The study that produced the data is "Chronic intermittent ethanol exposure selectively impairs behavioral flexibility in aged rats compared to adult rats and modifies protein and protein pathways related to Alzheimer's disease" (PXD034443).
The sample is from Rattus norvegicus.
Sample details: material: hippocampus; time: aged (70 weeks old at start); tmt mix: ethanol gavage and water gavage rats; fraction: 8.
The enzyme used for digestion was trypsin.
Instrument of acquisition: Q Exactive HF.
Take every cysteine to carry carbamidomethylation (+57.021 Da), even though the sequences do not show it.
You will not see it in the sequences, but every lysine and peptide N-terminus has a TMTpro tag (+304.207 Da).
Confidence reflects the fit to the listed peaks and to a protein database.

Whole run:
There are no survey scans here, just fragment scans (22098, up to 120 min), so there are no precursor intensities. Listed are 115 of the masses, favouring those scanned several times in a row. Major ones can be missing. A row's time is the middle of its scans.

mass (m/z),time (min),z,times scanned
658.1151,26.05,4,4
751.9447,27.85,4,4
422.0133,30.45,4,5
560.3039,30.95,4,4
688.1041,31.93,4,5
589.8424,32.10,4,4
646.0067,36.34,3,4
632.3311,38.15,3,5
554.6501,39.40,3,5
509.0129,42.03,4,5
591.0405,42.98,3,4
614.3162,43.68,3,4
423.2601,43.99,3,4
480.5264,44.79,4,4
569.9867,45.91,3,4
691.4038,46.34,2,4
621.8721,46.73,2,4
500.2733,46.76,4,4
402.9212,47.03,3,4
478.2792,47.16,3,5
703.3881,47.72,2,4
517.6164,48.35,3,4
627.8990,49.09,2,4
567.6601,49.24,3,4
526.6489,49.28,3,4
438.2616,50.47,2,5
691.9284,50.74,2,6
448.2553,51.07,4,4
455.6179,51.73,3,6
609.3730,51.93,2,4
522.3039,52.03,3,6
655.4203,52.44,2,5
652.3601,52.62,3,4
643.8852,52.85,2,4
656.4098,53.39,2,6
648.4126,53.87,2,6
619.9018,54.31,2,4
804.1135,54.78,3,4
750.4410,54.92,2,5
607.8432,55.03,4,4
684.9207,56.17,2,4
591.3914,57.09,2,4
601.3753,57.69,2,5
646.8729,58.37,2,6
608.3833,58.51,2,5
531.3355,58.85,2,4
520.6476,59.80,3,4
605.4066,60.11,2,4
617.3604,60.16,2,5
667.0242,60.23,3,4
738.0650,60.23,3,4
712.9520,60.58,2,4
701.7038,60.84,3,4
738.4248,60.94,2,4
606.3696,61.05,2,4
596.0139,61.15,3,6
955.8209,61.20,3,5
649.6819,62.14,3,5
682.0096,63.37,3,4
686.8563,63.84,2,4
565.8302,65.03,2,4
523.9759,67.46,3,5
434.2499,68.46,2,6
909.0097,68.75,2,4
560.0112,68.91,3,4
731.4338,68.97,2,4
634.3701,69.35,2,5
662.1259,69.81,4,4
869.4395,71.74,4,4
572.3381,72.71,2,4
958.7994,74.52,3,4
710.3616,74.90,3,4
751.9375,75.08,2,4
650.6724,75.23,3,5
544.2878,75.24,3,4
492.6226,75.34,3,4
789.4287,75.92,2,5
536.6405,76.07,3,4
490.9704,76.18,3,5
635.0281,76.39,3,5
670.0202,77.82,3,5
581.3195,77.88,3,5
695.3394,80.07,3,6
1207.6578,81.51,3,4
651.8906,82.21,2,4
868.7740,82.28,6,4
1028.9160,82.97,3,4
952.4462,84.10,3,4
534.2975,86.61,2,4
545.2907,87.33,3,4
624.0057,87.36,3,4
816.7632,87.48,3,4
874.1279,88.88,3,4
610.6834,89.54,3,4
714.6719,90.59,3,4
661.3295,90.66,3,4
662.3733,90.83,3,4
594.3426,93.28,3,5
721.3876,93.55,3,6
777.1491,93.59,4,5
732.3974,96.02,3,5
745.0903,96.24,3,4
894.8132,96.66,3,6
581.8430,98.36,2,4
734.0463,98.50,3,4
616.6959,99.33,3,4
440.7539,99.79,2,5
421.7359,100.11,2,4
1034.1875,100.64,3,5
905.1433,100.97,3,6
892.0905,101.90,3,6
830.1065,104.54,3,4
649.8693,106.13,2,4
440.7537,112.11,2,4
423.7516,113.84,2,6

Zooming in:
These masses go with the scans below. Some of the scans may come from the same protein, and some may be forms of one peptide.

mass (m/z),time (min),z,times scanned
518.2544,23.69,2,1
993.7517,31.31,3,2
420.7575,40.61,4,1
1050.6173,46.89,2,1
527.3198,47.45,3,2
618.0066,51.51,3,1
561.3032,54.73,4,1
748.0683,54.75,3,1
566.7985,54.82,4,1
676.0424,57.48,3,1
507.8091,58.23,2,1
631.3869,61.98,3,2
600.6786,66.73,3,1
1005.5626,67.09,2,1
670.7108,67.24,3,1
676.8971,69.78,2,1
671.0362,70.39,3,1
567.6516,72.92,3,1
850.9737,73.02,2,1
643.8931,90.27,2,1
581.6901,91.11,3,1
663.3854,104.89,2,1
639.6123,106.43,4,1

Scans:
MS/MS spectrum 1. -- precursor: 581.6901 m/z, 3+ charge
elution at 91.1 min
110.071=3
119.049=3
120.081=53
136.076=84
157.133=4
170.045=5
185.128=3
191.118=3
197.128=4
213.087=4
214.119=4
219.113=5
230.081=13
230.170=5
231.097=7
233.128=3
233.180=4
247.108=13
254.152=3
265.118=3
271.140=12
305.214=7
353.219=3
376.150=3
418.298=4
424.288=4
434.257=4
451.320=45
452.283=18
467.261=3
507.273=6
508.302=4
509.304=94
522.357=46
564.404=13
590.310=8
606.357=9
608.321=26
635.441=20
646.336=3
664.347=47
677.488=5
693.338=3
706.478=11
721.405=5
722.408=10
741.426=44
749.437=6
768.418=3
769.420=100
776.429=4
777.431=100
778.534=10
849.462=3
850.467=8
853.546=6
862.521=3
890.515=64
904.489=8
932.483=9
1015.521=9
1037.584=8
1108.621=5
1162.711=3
Ion assignments: {"y(1)": 451.320, "y(2)": 522.357, "y(3)": 635.441, "y(4)": 706.478, "y(5)": 853.546, "b(1)": 434.257, "b(3)": 664.347, "b(4)": 777.431, "b(5)": 890.515, "b(6)": 1037.584, "b(7)": 1108.621, "b(3)-H2O": 646.336, "a(4)": 749.437, "a(5)": 862.521, "imm. F": 120.081, "cleaved tag": 305.214}
Peptide: ETELIFALAK
How sure: 0.99
Other contenders: none
Protein: Clathrin heavy chain 1 (Cltc, P11442)

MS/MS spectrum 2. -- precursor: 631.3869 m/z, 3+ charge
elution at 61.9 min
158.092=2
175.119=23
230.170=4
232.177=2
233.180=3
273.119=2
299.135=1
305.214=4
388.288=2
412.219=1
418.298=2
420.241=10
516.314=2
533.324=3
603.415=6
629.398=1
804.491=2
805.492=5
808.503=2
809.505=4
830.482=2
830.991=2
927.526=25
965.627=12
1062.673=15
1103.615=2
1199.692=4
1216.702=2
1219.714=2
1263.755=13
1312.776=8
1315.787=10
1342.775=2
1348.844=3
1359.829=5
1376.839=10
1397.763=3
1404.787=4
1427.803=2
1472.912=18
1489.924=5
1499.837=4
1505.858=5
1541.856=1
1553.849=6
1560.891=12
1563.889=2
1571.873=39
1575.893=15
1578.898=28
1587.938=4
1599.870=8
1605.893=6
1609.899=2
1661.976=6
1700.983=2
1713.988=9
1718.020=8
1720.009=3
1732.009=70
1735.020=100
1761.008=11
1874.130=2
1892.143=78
Ion assignments: {"y(1)": 175.119, "y(4)": 516.314, "y(5)": 629.398, "y(8)": 927.526, "y(9)": 1359.829, "y(10)": 1472.912, "b(1)": 420.241, "b(2)": 533.324, "b(3)": 965.627, "b(4)": 1062.673, "b(6)": 1263.755, "b(7)": 1376.839, "b(8)": 1489.924, "b(10)": 1718.020, "y(1)-NH3": 158.092, "y(2)-NH3": 273.119, "a(7)": 1348.844, "p": 1892.143, "int PSN": 299.135, "int PSNI": 412.219, "cleaved tag": 305.214}
Peptide: DIKPSNILLDR
How sure: 0.99
Other contenders: none
Protein: mitogen-activated protein kinase kinase (Map2k4, A0A8I5ZS39)

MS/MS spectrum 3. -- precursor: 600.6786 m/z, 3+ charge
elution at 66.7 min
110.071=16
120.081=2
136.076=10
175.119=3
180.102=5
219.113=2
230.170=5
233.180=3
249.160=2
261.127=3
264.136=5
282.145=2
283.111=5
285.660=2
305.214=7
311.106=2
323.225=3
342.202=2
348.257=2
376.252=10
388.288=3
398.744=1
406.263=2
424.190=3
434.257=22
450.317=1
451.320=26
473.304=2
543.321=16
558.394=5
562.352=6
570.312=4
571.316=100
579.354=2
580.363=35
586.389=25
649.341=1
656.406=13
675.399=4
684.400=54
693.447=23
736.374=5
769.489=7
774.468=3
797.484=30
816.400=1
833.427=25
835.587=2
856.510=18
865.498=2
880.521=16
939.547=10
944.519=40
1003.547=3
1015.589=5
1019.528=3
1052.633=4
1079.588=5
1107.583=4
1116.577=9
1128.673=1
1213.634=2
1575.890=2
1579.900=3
Ion assignments: {"y(1)": 451.320, "y(2)": 580.363, "y(3)": 693.447, "y(4)": 856.510, "y(5)": 1003.547, "b(1)": 434.257, "b(2)": 571.316, "b(3)": 684.400, "b(4)": 797.484, "b(5)": 944.519, "b(6)": 1107.583, "y(2)-H2O": 562.352, "y(5)-CH4SO": 939.547, "y(6)-CH4SO": 1052.633, "b(5)-CH4SO": 880.521, "a(1)": 406.263, "a(2)": 543.321, "a(3)": 656.406, "a(4)": 769.489, "a(6)": 1079.588, "int LM(ox)": 261.127, "int M(ox)Y-CO": 283.111, "int M(ox)Y": 311.106, "int LM(ox)Y": 424.190, "imm. H": 110.071, "imm. Y": 136.076, "cleaved tag": 305.214}
Peptide: EHLLM(ox)YLEK
How sure: 0.99
Other contenders: none
Protein: Tropomodulin-2 (Tmod2, P70566)

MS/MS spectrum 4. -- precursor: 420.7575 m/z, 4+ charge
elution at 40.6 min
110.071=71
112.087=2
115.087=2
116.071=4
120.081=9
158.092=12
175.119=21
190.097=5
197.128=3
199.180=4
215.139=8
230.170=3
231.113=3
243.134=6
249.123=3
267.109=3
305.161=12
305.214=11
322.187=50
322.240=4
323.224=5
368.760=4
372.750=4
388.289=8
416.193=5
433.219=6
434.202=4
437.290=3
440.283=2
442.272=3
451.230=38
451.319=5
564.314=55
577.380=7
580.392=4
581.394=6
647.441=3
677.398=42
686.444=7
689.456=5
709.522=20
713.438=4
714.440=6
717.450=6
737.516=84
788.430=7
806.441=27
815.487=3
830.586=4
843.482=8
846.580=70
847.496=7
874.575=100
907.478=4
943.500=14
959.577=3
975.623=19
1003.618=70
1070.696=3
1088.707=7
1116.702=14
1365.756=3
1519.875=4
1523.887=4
Ion assignments: {"y(1)": 175.119, "y(2)": 322.187, "y(3)": 451.230, "y(4)": 564.314, "y(5)": 677.398, "y(6)": 806.441, "y(7)": 943.500, "b(1)": 737.516, "b(2)": 874.575, "b(3)": 1003.618, "b(4)": 1116.702, "y(1)-NH3": 158.092, "y(2)-NH3": 305.161, "y(3)-H2O": 433.219, "y(3)-NH3": 434.202, "y(6)-H2O": 788.430, "a(1)": 709.522, "a(2)": 846.580, "a(3)": 975.623, "a(4)": 1088.707, "int EL-CO": 215.139, "int EL": 243.134, "int HE": 267.109, "imm. H": 110.071, "imm. R-NH3": 112.087, "imm. F": 120.081, "cleaved tag": 305.214}
Peptide: KHELIEFR
How sure: 0.99
Other contenders: none
Protein: Clathrin heavy chain 1 (Cltc, P11442)

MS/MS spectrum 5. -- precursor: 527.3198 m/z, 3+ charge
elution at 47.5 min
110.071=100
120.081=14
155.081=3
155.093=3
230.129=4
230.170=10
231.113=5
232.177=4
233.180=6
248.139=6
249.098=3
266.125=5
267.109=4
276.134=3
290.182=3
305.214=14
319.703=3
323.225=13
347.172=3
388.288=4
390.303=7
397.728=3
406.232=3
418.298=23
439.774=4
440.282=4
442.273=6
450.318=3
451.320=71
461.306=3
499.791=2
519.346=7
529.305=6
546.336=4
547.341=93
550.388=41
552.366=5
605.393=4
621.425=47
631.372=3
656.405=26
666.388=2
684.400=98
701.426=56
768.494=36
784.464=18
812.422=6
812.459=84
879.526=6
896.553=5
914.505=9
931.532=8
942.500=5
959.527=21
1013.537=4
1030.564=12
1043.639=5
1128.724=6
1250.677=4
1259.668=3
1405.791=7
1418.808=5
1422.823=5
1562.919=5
Ion assignments: {"y(1)": 451.320, "y(2)": 550.388, "y(3)": 621.425, "y(4)": 768.494, "y(5)": 896.553, "b(1)": 418.298, "b(2)": 547.341, "b(3)": 684.400, "b(4)": 812.459, "b(5)": 959.527, "b(6)": 1030.564, "y(5)-NH3": 879.526, "b(3)-H2O": 666.388, "b(4)-H2O²⁺": 397.728, "b(5)-NH3": 942.500, "b(6)-NH3": 1013.537, "a(1)": 390.303, "a(2)": 519.346, "a(3)": 656.405, "a(4)": 784.464, "a(5)": 931.532, "int QF-CO": 248.139, "int EH-H2O": 249.098, "int HQ": 266.125, "int EH": 267.109, "int QF": 276.134, "int QFA": 347.172, "imm. H": 110.071, "imm. F": 120.081, "cleaved tag": 305.214}
Peptide: LEHQFAVK
How sure: 0.99
Other contenders: none
Protein: Alpha-mannosidase (Man2b1, F7FG85)

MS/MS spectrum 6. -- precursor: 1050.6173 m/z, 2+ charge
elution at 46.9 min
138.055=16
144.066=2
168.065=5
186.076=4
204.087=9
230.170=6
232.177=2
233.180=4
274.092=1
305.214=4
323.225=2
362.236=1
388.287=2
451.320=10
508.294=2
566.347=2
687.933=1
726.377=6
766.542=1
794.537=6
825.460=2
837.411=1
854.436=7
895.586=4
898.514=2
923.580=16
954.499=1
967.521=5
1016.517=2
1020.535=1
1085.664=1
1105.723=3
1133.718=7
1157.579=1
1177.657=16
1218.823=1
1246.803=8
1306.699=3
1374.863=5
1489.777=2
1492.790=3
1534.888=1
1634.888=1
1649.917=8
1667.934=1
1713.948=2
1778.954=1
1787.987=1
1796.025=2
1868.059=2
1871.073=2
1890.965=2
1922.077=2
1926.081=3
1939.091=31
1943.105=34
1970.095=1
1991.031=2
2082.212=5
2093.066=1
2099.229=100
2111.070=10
Ion assignments: {"y(1)": 451.320, "y(2)": 566.347, "y(3)": 726.377, "y(4)": 854.436, "y(5)": 967.521, "y(7)": 1177.657, "y(8)": 1306.699, "b(1)": 362.236, "b(2)": 794.537, "b(3)": 923.580, "b(5)": 1133.718, "b(6)": 1246.803, "b(7)": 1374.863, "b(7)²⁺": 687.933, "b(8)": 1534.888, "b(9)": 1649.917, "b(9)²⁺": 825.460, "y(4)-NH3": 837.411, "a(2)": 766.542, "a(3)": 895.586, "a(5)": 1105.723, "cleaved tag": 305.214}
Peptide: GKEPLLQCDK
How sure: 0.99
Other contenders: none
Protein: Voltage-dependent calcium channel subunit alpha-2/delta-3 (Cacna2d3, Q8CFG5)

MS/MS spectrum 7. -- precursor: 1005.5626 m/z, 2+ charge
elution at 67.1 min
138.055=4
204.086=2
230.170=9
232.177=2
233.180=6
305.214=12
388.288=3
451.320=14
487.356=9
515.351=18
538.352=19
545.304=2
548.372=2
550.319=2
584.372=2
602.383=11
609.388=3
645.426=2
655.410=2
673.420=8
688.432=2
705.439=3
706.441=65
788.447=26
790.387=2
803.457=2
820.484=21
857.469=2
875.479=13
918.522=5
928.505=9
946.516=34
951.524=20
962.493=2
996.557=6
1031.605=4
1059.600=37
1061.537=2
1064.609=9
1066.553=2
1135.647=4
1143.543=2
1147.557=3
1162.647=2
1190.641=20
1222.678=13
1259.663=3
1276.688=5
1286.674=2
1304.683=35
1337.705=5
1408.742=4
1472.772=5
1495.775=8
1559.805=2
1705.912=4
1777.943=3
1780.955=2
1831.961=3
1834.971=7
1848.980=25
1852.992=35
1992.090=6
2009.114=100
Ion assignments: {"y(1)": 451.320, "y(2)": 538.352, "y(3)": 609.388, "y(4)": 706.441, "y(5)": 820.484, "y(6)": 951.524, "y(7)": 1064.609, "y(8)": 1135.647, "y(9)": 1222.678, "y(10)": 1337.705, "y(11)": 1408.742, "y(12)": 1495.775, "b(2)": 515.351, "b(3)": 602.383, "b(4)": 673.420, "b(5)": 788.447, "b(6)": 875.479, "b(7)": 946.516, "b(8)": 1059.600, "b(9)": 1190.641, "b(10)": 1304.683, "b(12)": 1472.772, "b(13)": 1559.805, "y(4)-H2O": 688.432, "y(5)-NH3": 803.457, "b(3)-H2O": 584.372, "b(4)-H2O": 655.410, "b(6)-H2O": 857.469, "b(7)-H2O": 928.505, "b(10)-H2O": 1286.674, "a(2)": 487.356, "a(4)": 645.426, "a(7)": 918.522, "a(8)": 1031.605, "a(9)": 1162.647, "a(10)": 1276.688, "p-H2O²⁺": 996.557, "cleaved tag": 305.214}
Peptide: PISADSAIMNPASK
How sure: 0.99
Other contenders: none
Protein: Clathrin heavy chain 1 (Cltc, P11442)

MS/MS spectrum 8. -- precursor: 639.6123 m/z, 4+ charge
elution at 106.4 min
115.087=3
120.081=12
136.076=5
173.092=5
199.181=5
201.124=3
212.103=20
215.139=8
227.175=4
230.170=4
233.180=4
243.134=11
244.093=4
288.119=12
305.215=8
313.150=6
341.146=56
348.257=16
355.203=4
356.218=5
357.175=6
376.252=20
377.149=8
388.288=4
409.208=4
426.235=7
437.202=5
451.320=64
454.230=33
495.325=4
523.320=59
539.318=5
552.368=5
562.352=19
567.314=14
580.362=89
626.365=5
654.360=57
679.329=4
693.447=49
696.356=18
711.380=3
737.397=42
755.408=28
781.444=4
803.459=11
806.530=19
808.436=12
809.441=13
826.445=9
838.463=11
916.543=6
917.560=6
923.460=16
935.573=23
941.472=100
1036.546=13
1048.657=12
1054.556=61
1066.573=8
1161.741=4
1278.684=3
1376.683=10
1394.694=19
Ion assignments: {"y(1)": 451.320, "y(2)": 580.362, "y(3)": 693.447, "y(4)": 806.530, "y(5)": 935.573, "y(6)": 1048.657, "y(7)": 1161.741, "b(1)": 376.252, "b(2)": 523.320, "b(3)": 654.360, "b(4)": 755.408, "b(5)": 826.445, "b(6)": 941.472, "b(7)": 1054.556, "b(10)": 1394.694, "y(2)-H2O": 562.352, "y(5)-H2O": 917.560, "b(4)-H2O": 737.397, "b(5)-H2O": 808.436, "b(6)-H2O": 923.460, "b(7)-H2O": 1036.546, "b(10)-H2O": 1376.683, "a(1)": 348.257, "a(2)": 495.325, "a(3)": 626.365, "int TA": 173.092, "int LI-CO": 199.181, "int PN": 212.103, "int EL-CO": 215.139, "int LI": 227.175, "int EL": 243.134, "int NE": 244.093, "int TAD": 288.119, "int PNE": 341.146, "int ELI": 356.218, "int NEL": 357.175, "int LPNE": 454.230, "int PNELI": 567.314, "int PNELIE": 696.356, "imm. F": 120.081, "cleaved tag": 305.215}
Peptide: AFMTADLPNELIELLEK
How sure: 0.99
Other contenders: none
Protein: Clathrin heavy chain 1 (Cltc, P11442)

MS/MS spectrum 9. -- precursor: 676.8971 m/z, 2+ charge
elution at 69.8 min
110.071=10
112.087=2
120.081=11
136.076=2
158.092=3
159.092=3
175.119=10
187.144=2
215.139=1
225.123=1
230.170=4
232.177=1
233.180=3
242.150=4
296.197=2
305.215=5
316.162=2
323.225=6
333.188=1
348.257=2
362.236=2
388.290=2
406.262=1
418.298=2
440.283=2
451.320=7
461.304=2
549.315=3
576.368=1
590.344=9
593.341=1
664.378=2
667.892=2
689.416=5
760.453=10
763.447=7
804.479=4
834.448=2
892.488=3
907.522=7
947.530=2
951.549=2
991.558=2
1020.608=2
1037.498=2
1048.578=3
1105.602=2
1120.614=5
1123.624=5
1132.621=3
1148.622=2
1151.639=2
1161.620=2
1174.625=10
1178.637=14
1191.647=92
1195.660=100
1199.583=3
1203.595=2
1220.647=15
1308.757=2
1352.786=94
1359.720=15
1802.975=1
Ion assignments: {"y(1)": 175.119, "y(3)": 333.188, "y(5)": 593.341, "y(6)": 664.378, "y(7)": 763.447, "y(8)": 892.488, "y(9)": 991.558, "b(1)": 362.236, "b(2)": 461.304, "b(3)": 590.344, "b(4)": 689.416, "b(5)": 760.453, "b(6)": 907.522, "b(7)": 1020.608, "y(1)-NH3": 158.092, "y(3)-NH3": 316.162, "p-H2O²⁺": 667.892, "p": 1352.786, "imm. R-NH3": 112.087, "imm. F": 120.081, "cleaved tag": 305.215}
Peptide: GVEVAFLGTR
How sure: 0.99
Other contenders: none
Protein: Voltage-dependent calcium channel subunit alpha-2/delta-3 (Cacna2d3, Q8CFG5)

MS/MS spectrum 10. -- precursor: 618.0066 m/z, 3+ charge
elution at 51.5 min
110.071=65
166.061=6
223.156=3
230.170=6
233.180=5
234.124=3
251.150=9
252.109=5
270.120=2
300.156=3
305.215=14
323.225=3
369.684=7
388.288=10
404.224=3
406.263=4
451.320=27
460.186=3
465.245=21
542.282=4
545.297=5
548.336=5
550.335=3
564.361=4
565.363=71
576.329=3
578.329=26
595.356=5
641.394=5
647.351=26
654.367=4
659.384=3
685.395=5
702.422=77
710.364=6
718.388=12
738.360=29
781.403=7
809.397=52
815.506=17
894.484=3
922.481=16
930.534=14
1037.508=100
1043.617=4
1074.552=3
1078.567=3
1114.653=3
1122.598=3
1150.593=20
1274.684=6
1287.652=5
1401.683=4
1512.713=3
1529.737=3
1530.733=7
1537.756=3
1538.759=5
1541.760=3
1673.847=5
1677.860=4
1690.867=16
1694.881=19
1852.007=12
Ion assignments: {"y(1)": 451.320, "y(2)": 565.363, "y(3)": 702.422, "y(4)": 815.506, "y(5)": 930.534, "y(6)": 1043.617, "y(7)": 1114.653, "y(8)": 1274.684, "b(1)": 465.245, "b(2)": 578.329, "b(3)": 738.360, "b(4)": 809.397, "b(5)": 922.481, "b(6)": 1037.508, "b(7)": 1150.593, "b(8)": 1287.652, "b(9)": 1401.683, "y(2)-NH3": 548.336, "y(3)-NH3": 685.395, "a(2)": 550.335, "a(3)": 710.364, "a(4)": 781.403, "a(5)": 894.484, "a(7)": 1122.598, "p": 1852.007, "int IH-CO": 223.156, "int IH": 251.150, "int HN": 252.109, "int AID": 300.156, "int CAID": 460.186, "imm. H": 110.071, "cleaved tag": 305.215}
Peptide: CLCAIDIHNK
How sure: 0.99
Other contenders: none
Protein: Similar to HSPC288 (Predicted), isoform CRA_b (Erg28, A6JE40)

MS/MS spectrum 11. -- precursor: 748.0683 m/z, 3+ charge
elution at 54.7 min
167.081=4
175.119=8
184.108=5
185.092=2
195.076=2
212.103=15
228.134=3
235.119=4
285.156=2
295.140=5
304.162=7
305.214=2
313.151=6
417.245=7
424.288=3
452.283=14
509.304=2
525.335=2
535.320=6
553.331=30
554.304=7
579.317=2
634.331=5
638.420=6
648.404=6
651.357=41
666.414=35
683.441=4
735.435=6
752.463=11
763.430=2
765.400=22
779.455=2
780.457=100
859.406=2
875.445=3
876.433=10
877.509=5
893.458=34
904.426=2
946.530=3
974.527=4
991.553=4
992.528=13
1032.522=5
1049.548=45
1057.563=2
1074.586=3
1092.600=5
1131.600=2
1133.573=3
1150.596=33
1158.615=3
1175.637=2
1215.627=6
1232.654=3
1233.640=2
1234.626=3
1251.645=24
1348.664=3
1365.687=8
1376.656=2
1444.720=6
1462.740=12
Ion assignments: {"y(1)": 175.119, "y(2)": 304.162, "y(3)": 417.245, "y(4)": 554.304, "y(5)": 651.357, "y(6)": 765.400, "y(7)": 893.458, "y(8)": 992.528, "y(9)": 1049.548, "y(10)": 1150.596, "y(11)": 1251.645, "y(12)": 1365.687, "y(13)": 1462.740, "b(1)": 452.283, "b(2)": 553.331, "b(3)": 666.414, "b(4)": 780.457, "b(5)": 877.509, "b(6)": 991.553, "b(7)": 1092.600, "y(5)-NH3": 634.331, "y(7)-H2O": 875.445, "y(7)-NH3": 876.433, "y(9)-NH3": 1032.522, "y(10)-NH3": 1133.573, "y(11)-NH3": 1234.626, "y(12)-NH3": 1348.664, "y(13)-H2O": 1444.720, "b(2)-H2O": 535.320, "b(3)-H2O": 648.404, "b(4)-NH3": 763.430, "b(6)-NH3": 974.527, "b(7)-H2O": 1074.586, "b(8)-H2O": 1175.637, "b(9)-H2O": 1232.654, "b(9)-NH3": 1233.640, "a(1)": 424.288, "a(2)": 525.335, "a(3)": 638.420, "a(4)": 752.463, "int NP-CO": 184.108, "int NP": 212.103, "int LN": 228.134, "int PH": 235.119, "int GVQ": 285.156, "int PNT-H2O": 295.140, "int PNT": 313.151, "cleaved tag": 305.214}
Peptide: FTLNPNTTGVQNPHIER
How sure: 0.99
Other contenders: none
Protein: mitogen-activated protein kinase kinase (Map2k4, A0A8I5ZS39)

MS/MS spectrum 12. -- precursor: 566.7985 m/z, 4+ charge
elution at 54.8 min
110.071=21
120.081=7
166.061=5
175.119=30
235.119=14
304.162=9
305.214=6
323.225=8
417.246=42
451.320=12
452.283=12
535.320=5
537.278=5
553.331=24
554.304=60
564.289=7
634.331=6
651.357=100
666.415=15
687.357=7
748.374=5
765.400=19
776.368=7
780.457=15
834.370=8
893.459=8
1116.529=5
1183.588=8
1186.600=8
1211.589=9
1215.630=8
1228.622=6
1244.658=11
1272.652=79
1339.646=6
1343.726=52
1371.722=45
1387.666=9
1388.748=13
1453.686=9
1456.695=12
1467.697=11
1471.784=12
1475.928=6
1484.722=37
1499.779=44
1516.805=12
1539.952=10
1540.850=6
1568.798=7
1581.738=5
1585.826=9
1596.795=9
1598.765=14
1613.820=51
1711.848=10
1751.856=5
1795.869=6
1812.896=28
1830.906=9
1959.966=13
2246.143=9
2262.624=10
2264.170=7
Ion assignments: -
Peptide: none found

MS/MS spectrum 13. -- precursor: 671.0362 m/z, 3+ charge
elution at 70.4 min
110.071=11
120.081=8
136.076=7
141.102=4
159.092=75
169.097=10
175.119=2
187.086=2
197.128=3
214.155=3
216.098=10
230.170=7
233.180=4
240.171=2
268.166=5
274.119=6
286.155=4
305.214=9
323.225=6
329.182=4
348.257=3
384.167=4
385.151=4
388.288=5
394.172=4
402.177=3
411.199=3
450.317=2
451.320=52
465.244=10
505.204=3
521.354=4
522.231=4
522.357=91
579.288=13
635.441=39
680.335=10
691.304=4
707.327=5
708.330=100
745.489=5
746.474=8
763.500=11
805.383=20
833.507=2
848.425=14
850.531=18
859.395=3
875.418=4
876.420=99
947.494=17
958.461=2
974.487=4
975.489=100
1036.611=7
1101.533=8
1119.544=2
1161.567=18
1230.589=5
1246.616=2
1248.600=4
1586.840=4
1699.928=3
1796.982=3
Ion assignments: {"y(1)": 451.320, "y(2)": 522.357, "y(3)": 635.441, "y(4)": 763.500, "y(5)": 850.531, "y(6)": 1036.611, "b(1)": 465.244, "b(2)": 579.288, "b(3)": 708.330, "b(4)": 805.383, "b(5)": 876.420, "b(6)": 975.489, "b(7)": 1161.567, "b(8)": 1248.600, "y(4)-H2O": 745.489, "y(4)-NH3": 746.474, "y(5)-NH3": 833.507, "b(3)-NH3": 691.304, "b(5)-NH3": 859.395, "b(6)-NH3": 958.461, "b(8)-H2O": 1230.589, "a(3)": 680.335, "a(5)": 848.425, "a(6)": 947.494, "int PA-CO": 141.102, "int PA": 169.097, "int SQ": 216.098, "int PAV": 268.166, "int WS": 274.119, "int VW": 286.155, "int SQL": 329.182, "int WSQ-H2O": 384.167, "int WSQ": 402.177, "imm. W": 159.092, "cleaved tag": 305.214}
Peptide: CNEPAVWSQLAK
How sure: 0.99
Other contenders: none
Protein: Clathrin heavy chain 1 (Cltc, P11442)

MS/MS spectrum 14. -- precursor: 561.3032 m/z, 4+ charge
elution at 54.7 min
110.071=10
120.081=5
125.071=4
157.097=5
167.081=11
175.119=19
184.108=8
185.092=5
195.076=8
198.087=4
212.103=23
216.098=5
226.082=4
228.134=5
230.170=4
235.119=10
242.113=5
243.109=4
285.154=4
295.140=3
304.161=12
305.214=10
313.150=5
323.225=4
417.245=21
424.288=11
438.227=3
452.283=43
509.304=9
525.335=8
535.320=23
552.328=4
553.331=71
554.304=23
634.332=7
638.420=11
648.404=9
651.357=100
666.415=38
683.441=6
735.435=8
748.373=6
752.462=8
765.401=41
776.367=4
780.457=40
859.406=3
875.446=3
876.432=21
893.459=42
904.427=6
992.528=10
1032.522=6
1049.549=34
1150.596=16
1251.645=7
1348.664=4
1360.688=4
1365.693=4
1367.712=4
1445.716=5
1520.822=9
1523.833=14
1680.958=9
Same neutral mass as scan 11, at another charge and at about the same time. Shared peaks include scan 11's y(5), y(6), y(7), y(8), y(9), y(10), y(11) and y(12).
Ion assignments: {"y(1)": 175.119, "y(2)": 304.161, "y(3)": 417.245, "y(4)": 554.304, "y(5)": 651.357, "y(6)": 765.401, "y(7)": 893.459, "y(8)": 992.528, "y(9)": 1049.549, "y(10)": 1150.596, "y(11)": 1251.645, "y(12)": 1365.693, "b(1)": 452.283, "b(2)": 553.331, "b(3)": 666.415, "b(4)": 780.457, "y(5)-NH3": 634.332, "y(6)-NH3": 748.373, "y(7)-H2O": 875.446, "y(7)-NH3": 876.432, "y(7)-H2O²⁺": 438.227, "y(9)-NH3": 1032.522, "y(12)-NH3": 1348.664, "y(13)-NH3": 1445.716, "b(2)-H2O": 535.320, "b(3)-H2O": 648.404, "a(1)": 424.288, "a(2)": 525.335, "a(3)": 638.420, "a(4)": 752.462, "int GV": 157.097, "int NP-CO": 184.108, "int NT-H2O": 198.087, "int NP": 212.103, "int NT": 216.098, "int LN": 228.134, "int PH": 235.119, "int QN": 243.109, "int GVQ": 285.154, "int PNT-H2O": 295.140, "int PNT": 313.150, "imm. H": 110.071, "imm. F": 120.081, "cleaved tag": 305.214}
Peptide: FTLNPNTTGVQNPHIER
How sure: 0.99
Other contenders: none
Protein: mitogen-activated protein kinase kinase (Map2k4, A0A8I5ZS39)

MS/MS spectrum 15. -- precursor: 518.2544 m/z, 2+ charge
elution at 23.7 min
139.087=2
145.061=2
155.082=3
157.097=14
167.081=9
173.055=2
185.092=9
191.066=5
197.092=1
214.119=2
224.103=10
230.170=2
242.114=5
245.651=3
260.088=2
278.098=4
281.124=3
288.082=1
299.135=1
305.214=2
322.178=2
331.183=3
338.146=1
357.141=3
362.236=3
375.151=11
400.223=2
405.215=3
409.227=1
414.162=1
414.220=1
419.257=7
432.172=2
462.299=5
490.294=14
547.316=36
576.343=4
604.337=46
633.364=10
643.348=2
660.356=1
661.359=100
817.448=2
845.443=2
Ion assignments: {"y(2)": 191.066, "y(3)": 278.098, "y(4)": 375.151, "y(5)": 432.172, "b(1)": 362.236, "b(2)": 419.257, "b(3)": 490.294, "b(4)": 547.316, "b(5)": 604.337, "b(6)": 661.359, "b(8)": 845.443, "y(2)-H2O": 173.055, "y(3)-H2O": 260.088, "y(4)-H2O": 357.141, "y(5)-H2O": 414.162, "b(6)-H2O": 643.348, "a(3)": 462.299, "a(5)": 576.343, "a(6)": 633.364, "a(8)": 817.448, "int SG": 145.061, "int GP": 155.082, "int PS-CO": 157.097, "int PS-H2O": 167.081, "int PS": 185.092, "int GPS-H2O": 224.103, "int GPS": 242.114, "int GGPS": 299.135, "cleaved tag": 305.214}
Peptide: GGAGGGPSGD
How sure: 0.99
Other contenders: none
Protein: Neurogranin (Nrgn, Q04940)

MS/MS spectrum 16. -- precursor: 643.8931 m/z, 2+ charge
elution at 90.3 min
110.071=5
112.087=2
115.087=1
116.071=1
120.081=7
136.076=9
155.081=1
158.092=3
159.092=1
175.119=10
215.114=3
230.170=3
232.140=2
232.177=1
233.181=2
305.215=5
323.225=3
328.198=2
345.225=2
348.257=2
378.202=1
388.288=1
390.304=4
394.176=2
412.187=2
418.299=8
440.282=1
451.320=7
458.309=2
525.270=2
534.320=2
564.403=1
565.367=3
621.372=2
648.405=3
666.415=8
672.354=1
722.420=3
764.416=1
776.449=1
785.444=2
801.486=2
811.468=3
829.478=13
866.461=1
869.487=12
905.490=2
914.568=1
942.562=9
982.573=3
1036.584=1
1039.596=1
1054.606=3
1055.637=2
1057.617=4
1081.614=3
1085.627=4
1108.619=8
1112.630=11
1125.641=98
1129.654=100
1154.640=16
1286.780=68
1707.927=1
Ion assignments: {"y(1)": 175.119, "y(2)": 232.140, "y(3)": 345.225, "y(4)": 458.309, "y(5)": 621.372, "y(6)": 722.420, "y(7)": 869.487, "b(1)": 418.299, "b(2)": 565.367, "b(3)": 666.415, "b(4)": 829.478, "b(5)": 942.562, "b(6)": 1055.637, "y(1)-NH3": 158.092, "y(2)-NH3": 215.114, "y(3)-NH3": 328.198, "b(3)-H2O": 648.405, "b(4)-H2O": 811.468, "a(1)": 390.304, "a(4)": 801.486, "a(5)": 914.568, "p": 1286.780, "int TYL": 378.202, "int FTY-H2O": 394.176, "int FTY": 412.187, "int FTYL": 525.270, "imm. R-NH3": 112.087, "imm. F": 120.081, "imm. Y": 136.076, "cleaved tag": 305.215}
Peptide: IFTYLIGR
How sure: 0.99
Other contenders: none
Protein: Voltage-dependent calcium channel subunit alpha-2/delta-3 (Cacna2d3, Q8CFG5)

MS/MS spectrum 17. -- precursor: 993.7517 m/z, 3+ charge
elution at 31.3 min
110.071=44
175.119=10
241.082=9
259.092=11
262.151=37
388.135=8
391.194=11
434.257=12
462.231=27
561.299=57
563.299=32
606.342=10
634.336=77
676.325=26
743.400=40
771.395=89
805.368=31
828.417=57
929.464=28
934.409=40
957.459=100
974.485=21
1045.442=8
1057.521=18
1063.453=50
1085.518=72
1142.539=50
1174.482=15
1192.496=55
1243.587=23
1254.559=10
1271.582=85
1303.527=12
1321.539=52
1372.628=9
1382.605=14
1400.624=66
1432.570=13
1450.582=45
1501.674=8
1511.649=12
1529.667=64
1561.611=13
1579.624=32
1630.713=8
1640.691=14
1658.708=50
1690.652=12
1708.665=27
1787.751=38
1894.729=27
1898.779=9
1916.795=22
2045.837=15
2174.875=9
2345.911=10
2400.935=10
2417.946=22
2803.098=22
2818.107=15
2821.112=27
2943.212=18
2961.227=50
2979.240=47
Ion assignments: {"y(1)": 175.119, "y(2)": 262.151, "y(3)": 391.194, "y(4)": 462.231, "y(5)": 561.299, "y(6)": 676.325, "y(7)": 805.368, "y(8)": 934.409, "y(9)": 1063.453, "y(10)": 1192.496, "y(11)": 1321.539, "y(12)": 1450.582, "y(13)": 1579.624, "y(14)": 1708.665, "y(16)": 1894.729, "y(20)": 2345.911, "b(1)": 434.257, "b(2)": 563.299, "b(3)": 634.336, "b(4)": 771.395, "b(5)": 828.417, "b(6)": 957.459, "b(7)": 1085.518, "b(8)": 1142.539, "b(9)": 1271.582, "b(10)": 1400.624, "b(11)": 1529.667, "b(12)": 1658.708, "b(13)": 1787.751, "b(14)": 1916.795, "b(15)": 2045.837, "b(16)": 2174.875, "y(9)-H2O": 1045.442, "y(10)-H2O": 1174.482, "y(11)-H2O": 1303.527, "y(12)-H2O": 1432.570, "y(13)-H2O": 1561.611, "y(14)-H2O": 1690.652, "b(9)-NH3": 1254.559, "b(10)-H2O": 1382.605, "b(11)-H2O": 1511.649, "b(12)-H2O": 1640.691, "b(14)-H2O": 1898.779, "b(18)-H2O": 2400.935, "a(3)": 606.342, "a(4)": 743.400, "a(6)": 929.464, "a(7)": 1057.521, "a(9)": 1243.587, "a(10)": 1372.628, "a(11)": 1501.674, "a(12)": 1630.713, "p": 2979.240, "int EE-H2O": 241.082, "int EE": 259.092, "int EEE": 388.135, "imm. H": 110.071}
Peptide: EEAHGEQGEEEEEEEEEDVAESR
How sure: 0.99
Other contenders: none
Protein: Nischarin (Nisch, Q4G017)

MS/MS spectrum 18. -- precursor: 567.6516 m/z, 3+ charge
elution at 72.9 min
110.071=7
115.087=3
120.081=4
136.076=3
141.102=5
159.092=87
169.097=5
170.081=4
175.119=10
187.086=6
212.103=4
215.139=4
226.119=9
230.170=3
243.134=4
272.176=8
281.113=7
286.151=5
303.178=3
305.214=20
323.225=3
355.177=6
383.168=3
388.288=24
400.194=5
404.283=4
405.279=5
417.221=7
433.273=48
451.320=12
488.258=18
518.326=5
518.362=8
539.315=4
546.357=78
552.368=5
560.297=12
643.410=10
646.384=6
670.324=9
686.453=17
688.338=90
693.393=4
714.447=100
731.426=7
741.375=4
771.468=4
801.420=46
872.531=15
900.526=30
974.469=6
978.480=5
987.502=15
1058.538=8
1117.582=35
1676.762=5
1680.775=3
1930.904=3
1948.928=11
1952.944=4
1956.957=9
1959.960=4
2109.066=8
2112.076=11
Ion assignments: {"y(1)": 175.119, "y(2)": 303.178, "y(3)": 417.221, "y(4)": 488.258, "y(6)": 688.338, "y(7)": 801.420, "y(8)": 987.502, "y(9)": 1058.538, "b(1)": 433.273, "b(2)": 546.357, "b(3)": 643.410, "b(4)": 714.447, "b(5)": 900.526, "y(2)-NH3": 286.151, "y(3)-NH3": 400.194, "y(6)-H2O": 670.324, "a(1)": 405.279, "a(2)": 518.362, "a(4)": 686.453, "a(5)": 872.531, "int PA-CO": 141.102, "int PA": 169.097, "int IE-CO": 215.139, "int IE": 243.134, "int PAW": 355.177, "imm. W": 159.092, "cleaved tag": 305.214}
Peptide: QLPAWIEAANQR
How sure: 0.99
Other contenders: none
Protein: Nischarin (Nisch, Q4G017)

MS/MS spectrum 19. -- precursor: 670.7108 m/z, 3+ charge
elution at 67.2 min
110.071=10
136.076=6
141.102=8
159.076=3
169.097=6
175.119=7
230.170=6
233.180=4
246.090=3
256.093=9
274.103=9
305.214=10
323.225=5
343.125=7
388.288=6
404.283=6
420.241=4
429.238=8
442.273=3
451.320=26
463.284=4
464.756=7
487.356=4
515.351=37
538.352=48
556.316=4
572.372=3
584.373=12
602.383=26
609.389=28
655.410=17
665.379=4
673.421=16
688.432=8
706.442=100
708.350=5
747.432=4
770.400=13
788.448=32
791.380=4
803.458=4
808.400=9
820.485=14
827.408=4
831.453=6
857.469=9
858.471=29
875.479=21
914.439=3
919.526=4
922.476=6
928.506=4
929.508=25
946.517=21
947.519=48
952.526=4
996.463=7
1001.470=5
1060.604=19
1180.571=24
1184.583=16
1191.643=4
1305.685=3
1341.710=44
Same neutral mass as scan 7, at another charge and at about the same time. The peaks in common include scan 7's b(5), b(6), b(7), y(1), y(2), y(3), y(4) and y(5).
Ion assignments: {"y(1)": 451.320, "y(2)": 538.352, "y(3)": 609.389, "y(4)": 706.442, "y(5)": 820.485, "b(2)": 515.351, "b(3)": 602.383, "b(4)": 673.421, "b(5)": 788.448, "b(6)": 875.479, "b(7)": 946.517, "y(4)-H2O": 688.432, "y(5)-NH3": 803.458, "b(3)-H2O": 584.373, "b(4)-H2O": 655.410, "b(6)-H2O": 857.469, "b(7)-H2O": 928.506, "a(2)": 487.356, "int PA-CO": 141.102, "int SA": 159.076, "int PA": 169.097, "int MN": 246.090, "int SAD-H2O": 256.093, "int SAD": 274.103, "cleaved tag": 305.214}
Peptide: PISADSAIMNPASK
How sure: 0.99
Other contenders: none
Protein: Clathrin heavy chain 1 (Cltc, P11442)

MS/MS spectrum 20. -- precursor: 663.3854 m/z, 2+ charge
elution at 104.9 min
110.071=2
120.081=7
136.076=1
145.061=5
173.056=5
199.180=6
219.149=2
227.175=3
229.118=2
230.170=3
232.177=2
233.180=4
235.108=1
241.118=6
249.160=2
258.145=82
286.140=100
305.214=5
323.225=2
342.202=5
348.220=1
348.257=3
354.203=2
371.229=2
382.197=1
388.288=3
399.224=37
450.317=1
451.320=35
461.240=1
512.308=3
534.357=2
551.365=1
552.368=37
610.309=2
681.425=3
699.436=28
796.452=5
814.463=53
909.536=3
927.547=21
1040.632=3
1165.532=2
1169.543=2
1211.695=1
Ion assignments: -
Peptide: unassigned

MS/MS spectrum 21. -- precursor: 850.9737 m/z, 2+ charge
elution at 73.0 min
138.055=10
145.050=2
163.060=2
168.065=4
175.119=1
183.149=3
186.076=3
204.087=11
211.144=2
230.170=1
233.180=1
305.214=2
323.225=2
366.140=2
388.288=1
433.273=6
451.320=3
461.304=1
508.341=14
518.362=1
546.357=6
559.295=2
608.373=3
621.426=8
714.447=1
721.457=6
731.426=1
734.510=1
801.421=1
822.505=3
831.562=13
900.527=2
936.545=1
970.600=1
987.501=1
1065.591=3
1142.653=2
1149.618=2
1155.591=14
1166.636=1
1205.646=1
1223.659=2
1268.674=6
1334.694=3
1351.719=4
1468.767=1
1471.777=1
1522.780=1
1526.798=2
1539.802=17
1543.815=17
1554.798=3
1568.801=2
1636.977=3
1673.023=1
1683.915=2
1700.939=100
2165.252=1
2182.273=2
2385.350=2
The same neutral mass as scan 18, at another charge and at about the same time. Recurring here: scan 18's b(1), b(2), b(4), b(5), y(1), y(7) and y(8).
Ion assignments: {"y(1)": 175.119, "y(5)": 559.295, "y(7)": 801.421, "y(8)": 987.501, "y(10)": 1155.591, "y(11)": 1268.674, "b(1)": 433.273, "b(2)": 546.357, "b(4)": 714.447, "b(5)": 900.527, "b(7)": 1142.653, "a(2)": 518.362, "p": 1700.939, "cleaved tag": 305.214}
Peptide: QLPAWIEAANQR
How sure: 0.90
Other contenders: none
Protein: Nischarin (Nisch, Q4G017)

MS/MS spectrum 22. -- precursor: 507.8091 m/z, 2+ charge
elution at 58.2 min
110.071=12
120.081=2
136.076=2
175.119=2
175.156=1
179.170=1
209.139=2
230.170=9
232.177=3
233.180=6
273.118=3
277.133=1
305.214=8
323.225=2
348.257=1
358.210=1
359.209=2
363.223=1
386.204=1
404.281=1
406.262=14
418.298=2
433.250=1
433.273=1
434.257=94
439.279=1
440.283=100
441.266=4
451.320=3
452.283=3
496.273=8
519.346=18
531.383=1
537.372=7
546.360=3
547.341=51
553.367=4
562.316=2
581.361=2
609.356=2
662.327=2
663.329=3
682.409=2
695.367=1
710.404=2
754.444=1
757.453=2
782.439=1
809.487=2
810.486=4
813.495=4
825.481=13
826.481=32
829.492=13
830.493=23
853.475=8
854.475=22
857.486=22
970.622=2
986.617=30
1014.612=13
Ion assignments: -
Peptide: unknown

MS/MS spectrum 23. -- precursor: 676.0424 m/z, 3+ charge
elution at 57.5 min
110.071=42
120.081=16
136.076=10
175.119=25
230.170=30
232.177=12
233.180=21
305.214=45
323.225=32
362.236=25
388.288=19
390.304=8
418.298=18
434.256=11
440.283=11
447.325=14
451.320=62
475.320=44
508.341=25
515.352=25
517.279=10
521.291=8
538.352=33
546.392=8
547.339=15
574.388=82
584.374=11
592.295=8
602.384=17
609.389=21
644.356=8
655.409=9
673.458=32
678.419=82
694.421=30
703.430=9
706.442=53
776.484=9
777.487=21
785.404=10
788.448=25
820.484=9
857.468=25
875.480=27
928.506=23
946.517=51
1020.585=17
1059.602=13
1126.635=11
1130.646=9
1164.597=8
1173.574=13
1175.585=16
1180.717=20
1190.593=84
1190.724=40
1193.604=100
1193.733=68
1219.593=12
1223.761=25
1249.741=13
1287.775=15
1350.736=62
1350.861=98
Relative to scan 7, this peptide measures about 15.99 Da heavier. Shared peaks include that scan's b(6), b(7), b(8), y(1), y(2), y(3), y(4) and y(5).
Ion assignments: {"y(1)": 451.320, "y(2)": 538.352, "y(3)": 609.389, "y(4)": 706.442, "y(5)": 820.484, "b(2)": 515.352, "b(3)": 602.384, "b(5)": 788.448, "b(6)": 875.480, "b(7)": 946.517, "b(8)": 1059.602, "b(3)-H2O": 584.374, "b(4)-H2O": 655.409, "b(6)-H2O": 857.468, "b(7)-H2O": 928.506, "a(3)": 574.388, "cleaved tag": 305.214}
Peptide: PISADSAIM(ox)NPASK
How sure: 0.95
Other contenders: none
Protein: Clathrin heavy chain 1 (Cltc, P11442)

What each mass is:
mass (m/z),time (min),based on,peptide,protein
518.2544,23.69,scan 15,GGAGGGPSGD,Nrgn
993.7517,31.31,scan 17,EEAHGEQGEEEEEEEEEDVAESR,Nisch
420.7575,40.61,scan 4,KHELIEFR,Cltc
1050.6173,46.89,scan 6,GKEPLLQCDK,Cacna2d3
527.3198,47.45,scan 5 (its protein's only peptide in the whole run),LEHQFAVK,Man2b1 (rests on one peptide)
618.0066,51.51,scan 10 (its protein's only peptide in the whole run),CLCAIDIHNK,Erg28 (rests on one peptide)
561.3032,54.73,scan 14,FTLNPNTTGVQNPHIER,Map2k4
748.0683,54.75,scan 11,FTLNPNTTGVQNPHIER,Map2k4
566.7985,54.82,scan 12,unknown,-
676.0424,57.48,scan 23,PISADSAIM(ox)NPASK,Cltc
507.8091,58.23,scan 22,unknown,-
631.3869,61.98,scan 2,DIKPSNILLDR,Map2k4
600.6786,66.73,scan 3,EHLLM(ox)YLEK,Tmod2
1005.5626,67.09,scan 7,PISADSAIMNPASK,Cltc
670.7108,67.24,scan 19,PISADSAIMNPASK,Cltc
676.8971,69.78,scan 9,GVEVAFLGTR,Cacna2d3
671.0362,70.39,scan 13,CNEPAVWSQLAK,Cltc
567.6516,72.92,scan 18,QLPAWIEAANQR,Nisch
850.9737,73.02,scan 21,QLPAWIEAANQR,Nisch
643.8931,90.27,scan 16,IFTYLIGR,Cacna2d3
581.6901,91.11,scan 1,ETELIFALAK,Cltc
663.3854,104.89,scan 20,unknown,-
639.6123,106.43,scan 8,AFMTADLPNELIELLEK,Cltc

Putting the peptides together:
- Scans 1, 4, 7, 8, 13, 19 and 23: 5 peptides of Clathrin heavy chain 1 (Cltc, P11442). These scans cover residues 65-78, 994-1010, 1102-1113, 1170-1179 and 1501-1508 of its 1675 residues.
- Scans 2, 11 and 14: 2 peptides of mitogen-activated protein kinase kinase (Map2k4, A0A8I5ZS39). These scans cover residues 57-73 and 252-262 of its 422 residues.
- Scans 6, 9 and 16: 3 peptides of Voltage-dependent calcium channel subunit alpha-2/delta-3 (Cacna2d3, Q8CFG5). These scans cover residues 392-399, 673-682 and 716-725 of its 1085 residues.
- Scans 17, 18 and 21: 2 peptides of Nischarin (Nisch, Q4G017). These scans cover residues 618-652 of its 1502 residues.